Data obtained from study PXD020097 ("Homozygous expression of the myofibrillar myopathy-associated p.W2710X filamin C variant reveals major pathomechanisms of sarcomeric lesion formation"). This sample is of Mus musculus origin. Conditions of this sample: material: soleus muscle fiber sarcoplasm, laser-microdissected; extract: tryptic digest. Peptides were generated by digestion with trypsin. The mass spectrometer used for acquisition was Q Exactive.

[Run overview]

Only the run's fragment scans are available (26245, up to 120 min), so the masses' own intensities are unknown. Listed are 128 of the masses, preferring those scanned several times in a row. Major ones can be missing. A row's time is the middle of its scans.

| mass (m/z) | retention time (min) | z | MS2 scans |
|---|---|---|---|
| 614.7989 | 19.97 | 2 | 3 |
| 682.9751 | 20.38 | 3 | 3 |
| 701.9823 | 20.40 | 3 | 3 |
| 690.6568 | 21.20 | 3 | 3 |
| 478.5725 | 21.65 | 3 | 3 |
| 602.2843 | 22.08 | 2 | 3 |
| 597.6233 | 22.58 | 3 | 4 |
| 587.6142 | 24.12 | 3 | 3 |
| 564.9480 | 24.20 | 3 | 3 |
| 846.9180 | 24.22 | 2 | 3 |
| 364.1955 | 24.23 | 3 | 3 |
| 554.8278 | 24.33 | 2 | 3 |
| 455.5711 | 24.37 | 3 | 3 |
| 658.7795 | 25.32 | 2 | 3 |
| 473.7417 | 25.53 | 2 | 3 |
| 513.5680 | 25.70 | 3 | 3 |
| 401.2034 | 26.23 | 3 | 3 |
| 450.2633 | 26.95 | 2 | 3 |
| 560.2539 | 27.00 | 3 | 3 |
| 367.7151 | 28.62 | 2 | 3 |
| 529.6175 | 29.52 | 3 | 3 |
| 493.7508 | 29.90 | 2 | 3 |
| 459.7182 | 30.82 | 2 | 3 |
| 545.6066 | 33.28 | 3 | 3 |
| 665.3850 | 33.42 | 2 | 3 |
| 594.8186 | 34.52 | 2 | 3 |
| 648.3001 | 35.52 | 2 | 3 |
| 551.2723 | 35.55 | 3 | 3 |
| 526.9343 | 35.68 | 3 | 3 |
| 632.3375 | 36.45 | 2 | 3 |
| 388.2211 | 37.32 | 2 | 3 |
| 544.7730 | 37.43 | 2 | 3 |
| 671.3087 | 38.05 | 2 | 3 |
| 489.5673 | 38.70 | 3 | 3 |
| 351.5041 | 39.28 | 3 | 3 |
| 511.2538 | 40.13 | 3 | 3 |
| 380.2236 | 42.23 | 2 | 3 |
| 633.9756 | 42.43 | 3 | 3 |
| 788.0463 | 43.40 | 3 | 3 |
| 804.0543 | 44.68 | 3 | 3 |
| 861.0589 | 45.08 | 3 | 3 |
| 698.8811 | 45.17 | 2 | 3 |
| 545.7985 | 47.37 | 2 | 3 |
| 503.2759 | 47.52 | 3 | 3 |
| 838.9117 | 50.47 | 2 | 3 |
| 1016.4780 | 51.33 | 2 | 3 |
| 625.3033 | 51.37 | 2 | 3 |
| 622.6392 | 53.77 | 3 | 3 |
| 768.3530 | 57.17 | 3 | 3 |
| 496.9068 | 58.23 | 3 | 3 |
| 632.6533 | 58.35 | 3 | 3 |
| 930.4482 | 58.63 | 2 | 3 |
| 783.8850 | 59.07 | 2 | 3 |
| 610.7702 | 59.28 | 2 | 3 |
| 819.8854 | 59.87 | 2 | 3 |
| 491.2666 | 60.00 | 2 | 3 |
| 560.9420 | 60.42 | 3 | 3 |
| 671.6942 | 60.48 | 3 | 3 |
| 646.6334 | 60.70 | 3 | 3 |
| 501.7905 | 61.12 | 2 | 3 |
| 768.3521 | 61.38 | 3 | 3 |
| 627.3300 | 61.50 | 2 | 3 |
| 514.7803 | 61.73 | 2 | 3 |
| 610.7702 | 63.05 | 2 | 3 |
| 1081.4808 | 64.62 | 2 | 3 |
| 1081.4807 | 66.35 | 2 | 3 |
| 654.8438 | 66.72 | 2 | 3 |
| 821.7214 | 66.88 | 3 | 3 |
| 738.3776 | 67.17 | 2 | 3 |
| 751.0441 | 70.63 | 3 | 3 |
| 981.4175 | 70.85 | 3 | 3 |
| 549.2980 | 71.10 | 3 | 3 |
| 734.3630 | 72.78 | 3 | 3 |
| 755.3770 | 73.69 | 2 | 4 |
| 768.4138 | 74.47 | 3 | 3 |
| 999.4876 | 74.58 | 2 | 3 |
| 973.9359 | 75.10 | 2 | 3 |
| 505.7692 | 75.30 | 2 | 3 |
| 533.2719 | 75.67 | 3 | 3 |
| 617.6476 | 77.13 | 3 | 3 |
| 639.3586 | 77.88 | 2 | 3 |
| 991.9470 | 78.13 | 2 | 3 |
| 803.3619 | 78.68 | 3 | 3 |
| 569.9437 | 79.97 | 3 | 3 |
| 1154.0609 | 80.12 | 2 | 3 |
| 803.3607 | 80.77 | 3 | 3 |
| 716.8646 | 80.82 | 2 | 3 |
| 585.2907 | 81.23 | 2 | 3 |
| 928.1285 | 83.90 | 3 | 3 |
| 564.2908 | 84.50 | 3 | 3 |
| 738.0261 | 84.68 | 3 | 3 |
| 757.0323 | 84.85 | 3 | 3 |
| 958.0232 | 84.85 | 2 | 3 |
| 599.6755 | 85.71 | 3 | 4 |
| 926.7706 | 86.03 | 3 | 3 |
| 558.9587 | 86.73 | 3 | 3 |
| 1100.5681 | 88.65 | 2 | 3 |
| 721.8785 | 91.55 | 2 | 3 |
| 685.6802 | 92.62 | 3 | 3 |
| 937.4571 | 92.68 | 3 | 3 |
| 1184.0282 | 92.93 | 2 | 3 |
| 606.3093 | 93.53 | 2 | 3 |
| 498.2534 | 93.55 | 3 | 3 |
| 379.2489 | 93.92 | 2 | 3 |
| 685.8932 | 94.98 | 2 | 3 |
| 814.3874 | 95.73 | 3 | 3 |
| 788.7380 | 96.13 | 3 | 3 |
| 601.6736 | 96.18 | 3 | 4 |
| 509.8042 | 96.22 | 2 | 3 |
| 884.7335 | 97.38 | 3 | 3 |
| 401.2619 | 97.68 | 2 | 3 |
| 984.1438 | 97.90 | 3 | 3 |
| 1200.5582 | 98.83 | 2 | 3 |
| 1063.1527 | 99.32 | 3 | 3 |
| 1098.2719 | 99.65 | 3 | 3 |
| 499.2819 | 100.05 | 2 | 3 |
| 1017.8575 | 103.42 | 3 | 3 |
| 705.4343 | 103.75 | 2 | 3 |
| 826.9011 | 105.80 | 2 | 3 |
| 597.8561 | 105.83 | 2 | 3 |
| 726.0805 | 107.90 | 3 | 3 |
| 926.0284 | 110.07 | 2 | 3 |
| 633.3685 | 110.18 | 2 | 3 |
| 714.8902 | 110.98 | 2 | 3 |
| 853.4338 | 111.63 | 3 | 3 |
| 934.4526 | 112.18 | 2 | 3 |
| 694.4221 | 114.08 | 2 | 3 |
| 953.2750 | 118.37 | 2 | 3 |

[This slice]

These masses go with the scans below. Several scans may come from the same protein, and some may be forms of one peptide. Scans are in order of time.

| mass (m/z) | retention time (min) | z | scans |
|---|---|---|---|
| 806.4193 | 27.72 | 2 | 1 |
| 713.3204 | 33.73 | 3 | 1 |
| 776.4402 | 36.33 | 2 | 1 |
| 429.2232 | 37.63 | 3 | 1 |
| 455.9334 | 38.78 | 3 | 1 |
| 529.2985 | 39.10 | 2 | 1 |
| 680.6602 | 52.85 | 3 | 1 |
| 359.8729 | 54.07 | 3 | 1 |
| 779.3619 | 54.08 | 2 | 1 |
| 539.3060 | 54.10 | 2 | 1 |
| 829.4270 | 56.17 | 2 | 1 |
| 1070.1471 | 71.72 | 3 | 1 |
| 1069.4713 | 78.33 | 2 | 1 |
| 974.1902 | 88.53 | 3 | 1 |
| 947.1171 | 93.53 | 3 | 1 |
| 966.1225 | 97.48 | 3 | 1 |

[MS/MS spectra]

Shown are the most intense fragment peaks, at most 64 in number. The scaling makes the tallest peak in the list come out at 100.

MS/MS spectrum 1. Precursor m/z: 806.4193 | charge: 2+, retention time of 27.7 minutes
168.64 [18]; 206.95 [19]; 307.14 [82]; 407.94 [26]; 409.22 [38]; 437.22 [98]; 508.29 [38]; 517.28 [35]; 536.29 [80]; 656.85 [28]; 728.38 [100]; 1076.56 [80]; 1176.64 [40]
Best hit: VEAHVYGKPNPIC(cam)K [very likely, 90%]
Source protein: Titin (Ttn, A2ASS6)
Peaks accounted for: y2 307.14 | a4 409.22 | b4 437.22 | a5 508.29 | y4 517.28 | b5 536.29 | y11^2 656.85 | y6 728.38 | y9 1076.56

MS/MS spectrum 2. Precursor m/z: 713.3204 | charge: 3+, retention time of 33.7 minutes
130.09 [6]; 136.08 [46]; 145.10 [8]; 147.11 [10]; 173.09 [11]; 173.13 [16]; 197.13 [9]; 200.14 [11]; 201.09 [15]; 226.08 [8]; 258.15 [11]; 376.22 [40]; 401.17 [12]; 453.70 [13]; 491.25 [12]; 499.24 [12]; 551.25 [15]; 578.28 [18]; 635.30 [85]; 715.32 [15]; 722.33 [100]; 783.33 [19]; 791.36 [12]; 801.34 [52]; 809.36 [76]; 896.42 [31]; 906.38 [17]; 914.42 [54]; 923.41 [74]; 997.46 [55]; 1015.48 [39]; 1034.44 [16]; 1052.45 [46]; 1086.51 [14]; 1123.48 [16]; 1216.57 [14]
Best hit: KDSGYYSLTAENSSGSDTQK [near certain, 99%]
Source protein: Titin (Ttn, A2ASS6)
Peaks accounted for: y1-17 130.09 | imm Y 136.08 | int(TA-28) 145.10 | y1 147.11 | int(TA) 173.09 | int(AE) 201.09 | y2-17 258.15 | y3 376.22 | b7^2 401.17 | y9-17^2 453.70 | y4 491.25 | b9-18^2 499.24 | b5 551.25 | y5 578.28 | y6 635.30 | y7 722.33 | b7-18 783.33 | y8-18 791.36 | b7 801.34 | y8 809.36 | b8-18 896.42 | y9-17 906.38 | b8 914.42 | y9 923.41 | b9-18 997.46 | b9 1015.48 | y10-18 1034.44 | y10 1052.45 | b10 1086.51 | y11 1123.48

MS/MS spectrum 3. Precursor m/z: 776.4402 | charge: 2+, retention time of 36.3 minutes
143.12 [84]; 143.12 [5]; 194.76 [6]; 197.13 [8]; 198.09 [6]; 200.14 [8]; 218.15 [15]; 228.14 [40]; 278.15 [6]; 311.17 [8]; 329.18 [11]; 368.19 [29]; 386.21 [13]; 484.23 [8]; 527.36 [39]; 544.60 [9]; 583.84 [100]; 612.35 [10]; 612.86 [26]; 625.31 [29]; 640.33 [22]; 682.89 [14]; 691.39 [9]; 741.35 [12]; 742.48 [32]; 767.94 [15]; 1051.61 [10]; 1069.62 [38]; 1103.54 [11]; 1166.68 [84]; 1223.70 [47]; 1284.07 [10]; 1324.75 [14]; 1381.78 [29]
Best hit: (cam)-IGTGPPTESKPVIAK [very likely, 85%]
Source protein: Titin (Ttn, A2ASS6)
Peaks accounted for: a1 143.12 | int(PV) 197.13 | a2 200.14 | y2 218.15 | b2 228.14 | b3-18 311.17 | b3 329.18 | b4-18 368.19 | b4 386.21 | y5 527.36 | y11^2 583.84 | y12^2 612.35 | int(PPTESK) 640.33 | y14^2 691.39 | y7 742.48 | y10 1069.62 | y11 1166.68 | y12 1223.70 | y13 1324.75 | y14 1381.78

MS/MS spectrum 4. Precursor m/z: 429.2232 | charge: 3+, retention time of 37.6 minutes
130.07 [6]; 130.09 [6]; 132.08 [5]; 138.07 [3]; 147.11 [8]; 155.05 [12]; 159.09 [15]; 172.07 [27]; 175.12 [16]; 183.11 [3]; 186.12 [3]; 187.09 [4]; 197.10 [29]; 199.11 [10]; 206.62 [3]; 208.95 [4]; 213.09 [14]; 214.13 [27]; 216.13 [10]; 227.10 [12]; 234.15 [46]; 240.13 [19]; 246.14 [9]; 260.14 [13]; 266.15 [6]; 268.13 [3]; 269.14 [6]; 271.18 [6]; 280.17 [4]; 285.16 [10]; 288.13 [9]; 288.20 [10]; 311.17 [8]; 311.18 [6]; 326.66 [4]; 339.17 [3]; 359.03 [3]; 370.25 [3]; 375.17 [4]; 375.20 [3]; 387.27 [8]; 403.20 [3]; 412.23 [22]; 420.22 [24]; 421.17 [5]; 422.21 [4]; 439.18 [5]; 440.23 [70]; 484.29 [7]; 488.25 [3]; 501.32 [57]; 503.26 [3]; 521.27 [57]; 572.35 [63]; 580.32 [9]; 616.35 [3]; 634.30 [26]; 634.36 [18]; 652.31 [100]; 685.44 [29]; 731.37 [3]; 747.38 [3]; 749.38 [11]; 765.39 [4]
Best hit: GRPEPDITWSK [near certain, 99%]
Source protein: Titin (Ttn, A2ASS6)
Peaks accounted for: y1-17 130.09 | y1 147.11 | imm W 159.09 | b2-17 197.10 | int(PE-28) 199.11 | int(PD) 213.09 | b2 214.13 | y2-18 216.13 | int(PE) 227.10 | y2 234.15 | b5-18^2 260.14 | b5^2 269.14 | int(TW) 288.13 | b3 311.18 | b6^2 326.66 | int(TWS) 375.17 | y3-17 403.20 | a4 412.23 | y3 420.22 | b4-18 422.21 | int(PEPD) 439.18 | b4 440.23 | int(ITWS) 488.25 | y4-18 503.26 | y4 521.27 | y5-18 616.35 | b6-18 634.30 | y5 634.36 | b6 652.31 | y6-18 731.37 | b7-18 747.38 | y6 749.38 | b7 765.39
Probably mixed in: GNLANVIR (2+, m/z 428.75): b2 172.07 | y1 175.12 | b3 285.16 | y2 288.20 | y3 387.27 | y4 501.32 | y5 572.35 | y6 685.44

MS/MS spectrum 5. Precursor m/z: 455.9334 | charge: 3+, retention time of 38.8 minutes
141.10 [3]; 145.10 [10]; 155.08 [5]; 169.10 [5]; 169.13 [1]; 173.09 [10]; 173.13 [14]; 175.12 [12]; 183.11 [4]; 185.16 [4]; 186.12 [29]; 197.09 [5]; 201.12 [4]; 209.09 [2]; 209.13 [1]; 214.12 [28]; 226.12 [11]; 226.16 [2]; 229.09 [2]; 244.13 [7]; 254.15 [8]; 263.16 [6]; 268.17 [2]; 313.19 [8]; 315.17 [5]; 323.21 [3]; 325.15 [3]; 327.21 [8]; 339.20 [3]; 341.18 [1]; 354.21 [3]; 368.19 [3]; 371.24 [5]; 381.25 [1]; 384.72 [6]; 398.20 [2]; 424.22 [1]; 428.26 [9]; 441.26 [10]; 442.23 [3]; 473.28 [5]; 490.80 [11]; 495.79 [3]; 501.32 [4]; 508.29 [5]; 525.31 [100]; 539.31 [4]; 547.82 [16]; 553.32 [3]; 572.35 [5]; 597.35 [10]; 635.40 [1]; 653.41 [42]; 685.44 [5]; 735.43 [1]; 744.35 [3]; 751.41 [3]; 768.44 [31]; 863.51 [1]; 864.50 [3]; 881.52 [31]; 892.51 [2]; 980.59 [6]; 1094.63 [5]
Best hit: ATVNVLDKPGPVR [near certain, 99%]
Source protein: Titin (Ttn, A2ASS6)
Peaks accounted for: a2 145.10 | b2-18 155.08 | b2 173.09 | int(TV-28) 173.13 | y1 175.12 | int(TV-18) 183.11 | y3^2 186.12 | int(TV) 201.12 | int(VN) 214.12 | int(KP) 226.16 | int(DK) 244.13 | b3-18 254.15 | y5^2 263.16 | int(VNV) 313.19 | int(TVN) 315.17 | y6^2 327.21 | int(DKP) 341.18 | y3-17 354.21 | b4-18 368.19 | y3 371.24 | y7^2 384.72 | int(DKPG) 398.20 | y4 428.26 | y8^2 441.26 | int(NVLD) 442.23 | y9^2 490.80 | y5-17 508.29 | y5 525.31 | y10-17^2 539.31 | y10^2 547.82 | y11^2 597.35 | y6 653.41 | y7-17 751.41 | y7 768.44 | y8-18 863.51 | y8-17 864.50 | y8 881.52 | y9 980.59 | y10 1094.63

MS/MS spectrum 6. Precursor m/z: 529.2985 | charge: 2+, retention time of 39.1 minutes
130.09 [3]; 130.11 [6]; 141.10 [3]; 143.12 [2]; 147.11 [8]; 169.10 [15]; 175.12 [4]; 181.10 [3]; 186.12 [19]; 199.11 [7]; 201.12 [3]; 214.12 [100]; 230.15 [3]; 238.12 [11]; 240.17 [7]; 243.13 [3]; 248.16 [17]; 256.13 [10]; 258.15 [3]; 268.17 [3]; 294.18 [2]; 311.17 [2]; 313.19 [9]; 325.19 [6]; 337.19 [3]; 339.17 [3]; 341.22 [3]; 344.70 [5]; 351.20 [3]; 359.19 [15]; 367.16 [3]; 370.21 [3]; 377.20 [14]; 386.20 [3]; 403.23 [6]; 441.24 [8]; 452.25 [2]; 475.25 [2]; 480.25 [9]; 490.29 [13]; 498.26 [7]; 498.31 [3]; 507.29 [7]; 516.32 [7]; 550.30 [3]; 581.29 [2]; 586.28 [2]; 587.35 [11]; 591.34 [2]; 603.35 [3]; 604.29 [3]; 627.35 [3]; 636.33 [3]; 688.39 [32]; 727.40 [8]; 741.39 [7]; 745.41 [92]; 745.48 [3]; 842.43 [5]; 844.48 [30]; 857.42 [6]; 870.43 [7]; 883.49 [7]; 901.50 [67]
Best hit: (cam)-VGVGPTIETK [very likely, 85%]
Source protein: Titin (Ttn, A2ASS6)
Peaks accounted for: y1-17 130.09 | y1 147.11 | int(PT-18) 181.10 | a2 186.12 | int(PT) 199.11 | b2 214.12 | y2-18 230.15 | int(GPT-18) 238.12 | int(IE) 243.13 | y2 248.16 | int(GPT) 256.13 | int(GVGP) 311.17 | b3 313.19 | y6^2 344.70 | y3-18 359.19 | b4 370.21 | y3 377.20 | int(PTIE) 441.24 | y4 490.29 | b6-18 550.30 | y5 591.34 | y6 688.39 | y7-18 727.40 | y7 745.41 | y8 844.48 | y9-18 883.49 | y9 901.50

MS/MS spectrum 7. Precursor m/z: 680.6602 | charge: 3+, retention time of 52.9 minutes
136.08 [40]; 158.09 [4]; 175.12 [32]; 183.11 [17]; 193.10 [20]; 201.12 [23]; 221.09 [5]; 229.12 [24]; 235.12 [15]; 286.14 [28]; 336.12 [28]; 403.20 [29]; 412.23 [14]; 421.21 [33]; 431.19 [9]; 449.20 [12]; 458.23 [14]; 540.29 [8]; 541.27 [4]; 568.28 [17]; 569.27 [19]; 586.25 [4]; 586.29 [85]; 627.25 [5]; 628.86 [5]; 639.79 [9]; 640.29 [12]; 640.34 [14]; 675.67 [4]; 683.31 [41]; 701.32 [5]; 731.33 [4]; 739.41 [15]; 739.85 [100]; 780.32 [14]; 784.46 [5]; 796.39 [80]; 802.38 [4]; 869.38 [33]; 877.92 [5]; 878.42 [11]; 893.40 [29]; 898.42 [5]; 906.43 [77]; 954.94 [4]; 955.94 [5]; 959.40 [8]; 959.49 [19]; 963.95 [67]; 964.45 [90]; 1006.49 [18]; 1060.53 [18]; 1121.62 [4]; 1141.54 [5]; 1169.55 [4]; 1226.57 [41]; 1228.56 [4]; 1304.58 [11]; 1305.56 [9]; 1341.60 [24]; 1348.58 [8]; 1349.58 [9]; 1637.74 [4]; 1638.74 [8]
Best hit: IDGYIISYREEDQPADR [near certain, 99%]
Source protein: Titin (Ttn, A2ASS6)
Peaks accounted for: imm Y 136.08 | y1-17 158.09 | y1 175.12 | int(GY-28) 193.10 | a2 201.12 | int(GY) 221.09 | b2 229.12 | b3 286.14 | int(DGY) 336.12 | a4 421.21 | b4-18 431.19 | b4 449.20 | y4 458.23 | y5-18 568.28 | y5-17 569.27 | y5 586.29 | y10^2 639.79 | y10^2 iso1 640.29 | y11^2 683.31 | y6 701.32 | y12-17^2 731.33 | y12^2 739.85 | y13^2 796.39 | y14^2 877.92 | y15^2 906.43 | y16-18^2 954.94 | y8 959.40 | y16^2 963.95 | y16^2 iso1 964.45 | y11-17 1348.58 | y11-17 iso1 1349.58

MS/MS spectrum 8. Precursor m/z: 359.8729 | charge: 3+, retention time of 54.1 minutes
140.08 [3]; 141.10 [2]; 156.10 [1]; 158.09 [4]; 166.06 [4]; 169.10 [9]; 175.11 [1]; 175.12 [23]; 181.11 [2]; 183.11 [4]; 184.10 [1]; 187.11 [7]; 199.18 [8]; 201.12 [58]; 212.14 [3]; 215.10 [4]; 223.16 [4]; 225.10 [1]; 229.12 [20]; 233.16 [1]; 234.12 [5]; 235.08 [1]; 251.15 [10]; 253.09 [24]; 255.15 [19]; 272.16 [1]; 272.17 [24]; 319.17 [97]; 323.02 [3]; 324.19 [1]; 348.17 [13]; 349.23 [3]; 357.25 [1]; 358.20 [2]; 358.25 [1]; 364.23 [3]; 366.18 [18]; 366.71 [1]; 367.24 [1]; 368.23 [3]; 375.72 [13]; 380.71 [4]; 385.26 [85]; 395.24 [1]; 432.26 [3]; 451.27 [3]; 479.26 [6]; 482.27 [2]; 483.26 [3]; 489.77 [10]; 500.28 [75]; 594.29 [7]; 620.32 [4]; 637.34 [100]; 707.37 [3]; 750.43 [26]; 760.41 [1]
Best hit: VDLIHDLPR [near certain, 99%]
Source protein: Titin (Ttn, A2ASS6)
Peaks accounted for: y1-17 158.09 | y1 175.12 | a2 187.11 | int(DL-28) 201.12 | b2 215.10 | int(IH-28) 223.16 | int(HD-28) 225.10 | int(DL) 229.12 | int(IH) 251.15 | int(HD) 253.09 | y2-17 255.15 | y2 272.17 | y5^2 319.17 | int(LIH) 364.23 | int(IHD) 366.18 | y6-18^2 366.71 | y3-18 367.24 | y3-17 368.23 | y6^2 375.72 | y3 385.26 | y7^2 432.26 | int(DLIH) 479.26 | y4-18 482.27 | y4-17 483.26 | y8^2 489.77 | y4 500.28 | y5-17 620.32 | y5 637.34 | y6 750.43

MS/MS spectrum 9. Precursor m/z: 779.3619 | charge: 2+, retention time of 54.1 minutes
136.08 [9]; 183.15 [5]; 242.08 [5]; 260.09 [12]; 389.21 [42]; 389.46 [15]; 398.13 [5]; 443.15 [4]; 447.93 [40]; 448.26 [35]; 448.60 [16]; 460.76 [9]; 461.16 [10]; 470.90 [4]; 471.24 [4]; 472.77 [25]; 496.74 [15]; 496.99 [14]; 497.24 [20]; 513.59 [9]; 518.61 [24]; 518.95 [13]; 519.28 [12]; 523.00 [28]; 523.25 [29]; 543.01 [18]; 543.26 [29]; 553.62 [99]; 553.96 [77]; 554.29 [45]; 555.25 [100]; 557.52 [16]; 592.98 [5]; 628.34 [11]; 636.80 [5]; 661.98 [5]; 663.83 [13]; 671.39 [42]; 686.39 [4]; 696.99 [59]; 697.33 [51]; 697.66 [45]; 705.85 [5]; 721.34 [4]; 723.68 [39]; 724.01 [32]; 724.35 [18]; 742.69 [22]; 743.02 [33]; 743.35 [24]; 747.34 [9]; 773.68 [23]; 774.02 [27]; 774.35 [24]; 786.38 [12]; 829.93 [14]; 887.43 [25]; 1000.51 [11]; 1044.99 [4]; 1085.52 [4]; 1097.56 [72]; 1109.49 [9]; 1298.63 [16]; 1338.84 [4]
Best hit: (cam)-SDGGSPITGYYVER [long shot, 25%] or SD(cam)GGSPITGYYVER [long shot, 5%]
Positional isomers that this scan does not fully resolve.
Source protein: Titin (Ttn, A2ASS6), if the peptide is right
Peaks accounted for (top candidate): imm Y 136.08 | b2-18 242.08 | b2 260.09 | b5-18 443.15 | b5 461.16 | y6 786.38 | y7 887.43 | y8 1000.51 | y9 1097.56 | y12 1298.63

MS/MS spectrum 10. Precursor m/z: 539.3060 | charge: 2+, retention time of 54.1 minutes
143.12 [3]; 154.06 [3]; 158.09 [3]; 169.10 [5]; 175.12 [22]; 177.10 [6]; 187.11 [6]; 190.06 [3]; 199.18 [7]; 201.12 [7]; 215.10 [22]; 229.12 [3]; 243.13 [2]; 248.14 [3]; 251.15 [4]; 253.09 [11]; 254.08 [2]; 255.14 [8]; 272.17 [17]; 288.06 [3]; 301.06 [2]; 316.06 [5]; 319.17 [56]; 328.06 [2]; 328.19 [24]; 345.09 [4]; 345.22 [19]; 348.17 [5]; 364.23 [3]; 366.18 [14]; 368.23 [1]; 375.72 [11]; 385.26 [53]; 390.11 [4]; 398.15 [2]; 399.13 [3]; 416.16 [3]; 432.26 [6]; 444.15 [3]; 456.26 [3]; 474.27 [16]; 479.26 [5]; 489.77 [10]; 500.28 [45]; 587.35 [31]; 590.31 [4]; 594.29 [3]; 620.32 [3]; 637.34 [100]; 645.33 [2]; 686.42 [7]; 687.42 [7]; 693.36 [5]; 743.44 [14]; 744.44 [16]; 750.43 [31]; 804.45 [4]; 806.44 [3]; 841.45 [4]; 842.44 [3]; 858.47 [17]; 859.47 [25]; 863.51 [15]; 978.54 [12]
Same neutral mass as scan 8, in a different charge state and at about the same time. Shared peaks include scan 8's y3, y4, y5, y5^2, y6, y6^2, y7^2 and y8^2.
Best hit: VDLIHDLPR [near certain, 99%]
Source protein: Titin (Ttn, A2ASS6)
Peaks accounted for: y1-17 158.09 | y1 175.12 | a2 187.11 | int(DL-28) 201.12 | b2 215.10 | int(DL) 229.12 | int(IH) 251.15 | int(HD) 253.09 | y2-17 255.14 | y2 272.17 | y5^2 319.17 | b3 328.19 | int(LIH) 364.23 | int(IHD) 366.18 | y3-17 368.23 | y6^2 375.72 | y3 385.26 | y7^2 432.26 | int(DLIH) 479.26 | y8^2 489.77 | y4 500.28 | y5-17 620.32 | y5 637.34 | b6 693.36 | y6 750.43 | b7 806.44 | y7 863.51 | y8 978.54

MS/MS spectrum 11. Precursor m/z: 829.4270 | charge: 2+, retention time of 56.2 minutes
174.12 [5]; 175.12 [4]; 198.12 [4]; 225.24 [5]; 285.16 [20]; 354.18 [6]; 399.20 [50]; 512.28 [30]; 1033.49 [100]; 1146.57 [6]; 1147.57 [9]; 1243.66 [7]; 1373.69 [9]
Best hit: (cam)-VQNLLPGHEYQFR [toss-up, 40%]
Source protein: Titin (Ttn, A2ASS6), if the peptide is right
Peaks accounted for: y1 175.12 | b2 285.16 | b3 399.20 | b4 512.28 | y8 1033.49 | y9 1146.57 | y11 1373.69

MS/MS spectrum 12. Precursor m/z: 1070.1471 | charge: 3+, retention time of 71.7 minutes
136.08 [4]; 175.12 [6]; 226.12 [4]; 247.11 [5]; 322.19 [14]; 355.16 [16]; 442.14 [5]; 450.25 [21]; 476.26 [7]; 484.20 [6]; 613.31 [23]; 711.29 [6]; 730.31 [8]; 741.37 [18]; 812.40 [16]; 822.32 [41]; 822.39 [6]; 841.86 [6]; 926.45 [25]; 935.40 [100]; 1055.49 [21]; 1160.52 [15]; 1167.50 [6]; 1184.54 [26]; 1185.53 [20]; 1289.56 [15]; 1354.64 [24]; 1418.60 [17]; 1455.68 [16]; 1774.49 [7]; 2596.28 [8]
Best hit: C(cam)N(-nh3)TTPHQIPQEEYTATGLEENAQYQFR [long shot, 35%] or C(cam)NTTPHQ(-nh3)IPQEEYTATGLEENAQYQFR [long shot, 35%]
Positional isomers that this scan does not fully resolve.
Source protein: Titin (Ttn, A2ASS6), if the peptide is right
Peaks accounted for (top candidate): imm Y 136.08 | y1 175.12 | int(PQ) 226.12 | y2 322.19 | int(PQE) 355.16 | b4-18 442.14 | y3 450.25 | int(PHQI) 476.26 | int(PQEE) 484.20 | y4 613.31 | y5 741.37 | y6 812.40 | b7 822.32 | b14^2 841.86 | y7 926.45 | b8 935.40 | y8 1055.49 | b10 1160.52 | y9-17 1167.50 | b11 1289.56 | y11 1354.64 | b12 1418.60 | y12 1455.68

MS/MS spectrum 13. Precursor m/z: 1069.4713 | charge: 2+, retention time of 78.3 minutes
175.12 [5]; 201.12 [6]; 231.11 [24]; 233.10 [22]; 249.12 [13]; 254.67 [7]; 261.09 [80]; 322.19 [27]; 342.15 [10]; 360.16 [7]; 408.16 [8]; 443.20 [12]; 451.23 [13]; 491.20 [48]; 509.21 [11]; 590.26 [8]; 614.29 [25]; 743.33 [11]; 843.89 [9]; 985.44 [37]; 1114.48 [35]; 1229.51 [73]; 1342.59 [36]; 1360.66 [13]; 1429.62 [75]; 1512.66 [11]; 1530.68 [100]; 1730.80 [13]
Best hit: MEFTVTSLDENQEYEFR [near certain, 99%]
Source protein: Titin (Ttn, A2ASS6)
Peaks accounted for: y1 175.12 | int(TV) 201.12 | int(FT-18) 231.11 | a2 233.10 | int(FT) 249.12 | b2 261.09 | y2 322.19 | b3 408.16 | y3 451.23 | b4-18 491.20 | b4 509.21 | b5-18 590.26 | y4 614.29 | y5 743.33 | y7 985.44 | y8 1114.48 | y9 1229.51 | y10 1342.59 | y11 1429.62 | y12-18 1512.66 | y12 1530.68 | y14 1730.80

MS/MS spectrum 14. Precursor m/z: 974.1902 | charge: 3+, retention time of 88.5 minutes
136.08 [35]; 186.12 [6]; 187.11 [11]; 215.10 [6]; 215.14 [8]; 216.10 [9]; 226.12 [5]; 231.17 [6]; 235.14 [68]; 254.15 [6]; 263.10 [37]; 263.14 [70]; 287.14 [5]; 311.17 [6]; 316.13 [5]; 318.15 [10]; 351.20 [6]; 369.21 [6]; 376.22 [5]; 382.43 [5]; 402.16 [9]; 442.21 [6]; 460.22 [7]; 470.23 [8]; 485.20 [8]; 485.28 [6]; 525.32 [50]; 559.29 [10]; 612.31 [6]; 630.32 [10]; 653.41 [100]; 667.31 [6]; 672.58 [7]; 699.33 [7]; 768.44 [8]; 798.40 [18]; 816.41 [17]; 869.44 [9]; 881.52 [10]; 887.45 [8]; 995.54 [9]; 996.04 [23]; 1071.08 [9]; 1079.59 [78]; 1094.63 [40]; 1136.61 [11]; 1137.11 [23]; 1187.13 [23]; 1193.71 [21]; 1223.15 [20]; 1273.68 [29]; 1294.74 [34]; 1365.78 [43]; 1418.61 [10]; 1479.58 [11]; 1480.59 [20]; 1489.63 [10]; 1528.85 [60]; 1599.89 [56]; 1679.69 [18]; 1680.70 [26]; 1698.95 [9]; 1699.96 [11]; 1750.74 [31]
Against scan 5, this peptide measures about 1554.77 Da heavier. Recurring here: that scan's y3^2, y5, y6, y7, y8 and y10.
Best hit: YVITATNPAGSFVAYATVNVLDKPGPVR [near certain, 99%]
Source protein: Titin (Ttn, A2ASS6)
Peaks accounted for: imm Y 136.08 | y3^2 186.12 | int(IT) 215.14 | int(TN) 216.10 | int(PAG) 226.12 | a2 235.14 | int(GPV) 254.15 | b2 263.14 | int(ATN) 287.14 | int(PGPV) 351.20 | b3 376.22 | int(PAGSF) 460.22 | y5 525.32 | int(PAGSFV) 559.29 | y6 653.41 | y7 768.44 | y8 881.52 | y19^2 995.54 | y21-17^2 1071.08 | y21^2 1079.59 | y10 1094.63 | y22^2 1136.61 | y22^2 iso1 1137.11 | y23^2 1187.13 | y11 1193.71 | y12 1294.74 | y13 1365.78 | y14 1528.85 | y15 1599.89 | y16 1698.95 | y16 iso1 1699.96

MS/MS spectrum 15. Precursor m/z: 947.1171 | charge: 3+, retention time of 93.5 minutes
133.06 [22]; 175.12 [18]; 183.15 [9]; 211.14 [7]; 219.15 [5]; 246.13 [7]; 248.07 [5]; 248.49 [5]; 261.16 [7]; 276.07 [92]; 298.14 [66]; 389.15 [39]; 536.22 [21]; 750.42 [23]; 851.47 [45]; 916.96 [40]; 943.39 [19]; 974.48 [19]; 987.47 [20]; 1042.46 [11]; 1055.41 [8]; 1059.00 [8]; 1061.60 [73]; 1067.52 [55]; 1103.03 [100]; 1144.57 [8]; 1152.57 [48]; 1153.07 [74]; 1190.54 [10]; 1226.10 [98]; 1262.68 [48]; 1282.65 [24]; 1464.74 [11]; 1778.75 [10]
Best hit: DC(cam)IFVAWDRPDSDGGSPITGYLIER [near certain, 99%]
Source protein: Titin (Ttn, A2ASS6)
Peaks accounted for: y1 175.12 | int(PI-28) 183.15 | int(PI) 211.14 | a2 248.07 | int(IF) 261.16 | b2 276.07 | b3 389.15 | b4 536.22 | y6 750.42 | y7 851.47 | y17^2 916.96 | y18^2 974.48 | y19-17^2 1059.00 | y9 1061.60 | y19^2 1067.52 | y20^2 1103.03 | y21^2 1152.57 | y21^2 iso1 1153.07 | y22^2 1226.10 | y12 1262.68 | y23^2 1282.65 | y14 1464.74 | b16 1778.75

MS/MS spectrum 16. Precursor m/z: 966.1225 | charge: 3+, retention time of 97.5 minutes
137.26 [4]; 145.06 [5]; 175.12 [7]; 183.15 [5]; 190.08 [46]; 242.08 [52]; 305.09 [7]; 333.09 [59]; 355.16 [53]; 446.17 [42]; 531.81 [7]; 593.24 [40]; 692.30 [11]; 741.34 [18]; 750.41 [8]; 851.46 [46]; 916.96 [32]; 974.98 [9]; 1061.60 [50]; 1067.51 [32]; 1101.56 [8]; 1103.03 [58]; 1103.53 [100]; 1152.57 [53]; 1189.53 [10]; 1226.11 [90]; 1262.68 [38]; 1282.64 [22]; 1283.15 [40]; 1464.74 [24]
Against scan 15, this peptide measures about 57.02 Da heavier. Shared peaks include scan 15's y12, y14, y17^2, y19^2, y20^2, y21^2, y22^2 and y23^2. Shifted by that mass: that scan's b2 to 333.09, b3 to 446.17, b4 to 593.24.
Best hit: (cam)-DC(cam)IFVAWDRPDSDGGSPITGYLIER [likely, 80%] or D(cam)C(cam)IFVAWDRPDSDGGSPITGYLIER [long shot, 10%]
Positional isomers that this scan does not fully resolve.
Source protein: Titin (Ttn, A2ASS6)
Peaks accounted for (top candidate): a1 145.06 | y1 175.12 | a2 305.09 | b2 333.09 | b3 446.17 | b4 593.24 | b5 692.30 | y6 750.41 | y7 851.46 | y17^2 916.96 | y9 1061.60 | y19^2 1067.51 | y20^2 1103.03 | y20^2 iso1 1103.53 | y21^2 1152.57 | y22^2 1226.11 | y12 1262.68 | y23^2 1282.64 | y23^2 iso1 1283.15 | y14 1464.74

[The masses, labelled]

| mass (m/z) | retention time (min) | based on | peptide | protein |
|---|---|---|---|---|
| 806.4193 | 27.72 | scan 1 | VEAHVYGKPNPIC(cam)K | Ttn |
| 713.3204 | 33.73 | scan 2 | KDSGYYSLTAENSSGSDTQK | Ttn |
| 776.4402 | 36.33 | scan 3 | (cam)-IGTGPPTESKPVIAK | Ttn |
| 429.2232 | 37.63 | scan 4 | GRPEPDITWSK | Ttn |
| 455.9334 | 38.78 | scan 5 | ATVNVLDKPGPVR | Ttn |
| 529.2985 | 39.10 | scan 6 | (cam)-VGVGPTIETK | Ttn |
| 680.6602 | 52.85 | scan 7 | IDGYIISYREEDQPADR | Ttn |
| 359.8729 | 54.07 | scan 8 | VDLIHDLPR | Ttn |
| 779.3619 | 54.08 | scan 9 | (cam)-SDGGSPITGYYVER (only a guess) | Ttn, if the peptide is right |
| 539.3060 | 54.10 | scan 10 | VDLIHDLPR | Ttn |
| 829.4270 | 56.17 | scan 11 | (cam)-VQNLLPGHEYQFR (only a guess) | Ttn, if the peptide is right |
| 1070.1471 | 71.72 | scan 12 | C(cam)N(-nh3)TTPHQIPQEEYTATGLEENAQYQFR (only a guess) | Ttn, if the peptide is right |
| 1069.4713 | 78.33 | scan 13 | MEFTVTSLDENQEYEFR | Ttn |
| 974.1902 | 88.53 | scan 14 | YVITATNPAGSFVAYATVNVLDKPGPVR | Ttn |
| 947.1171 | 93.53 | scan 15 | DC(cam)IFVAWDRPDSDGGSPITGYLIER | Ttn |
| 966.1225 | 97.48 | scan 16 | (cam)-DC(cam)IFVAWDRPDSDGGSPITGYLIER (site uncertain) | Ttn |

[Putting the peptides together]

- Scans 1, 2, 3, 4, 5, 6, 7, 8, 10, 13, 14, 15 and 16: 11 peptides of Titin (Ttn, A2ASS6). These scans cover residues 19723-19733, 19744-19752, 19869-19878, 20063-20090, 20165-20179, 20349-20365, 20619-20635, 20707-20720, 20753-20772 and 20895-20919 of its 35213 residues. Scans 9, 11 and 12 may belong here too.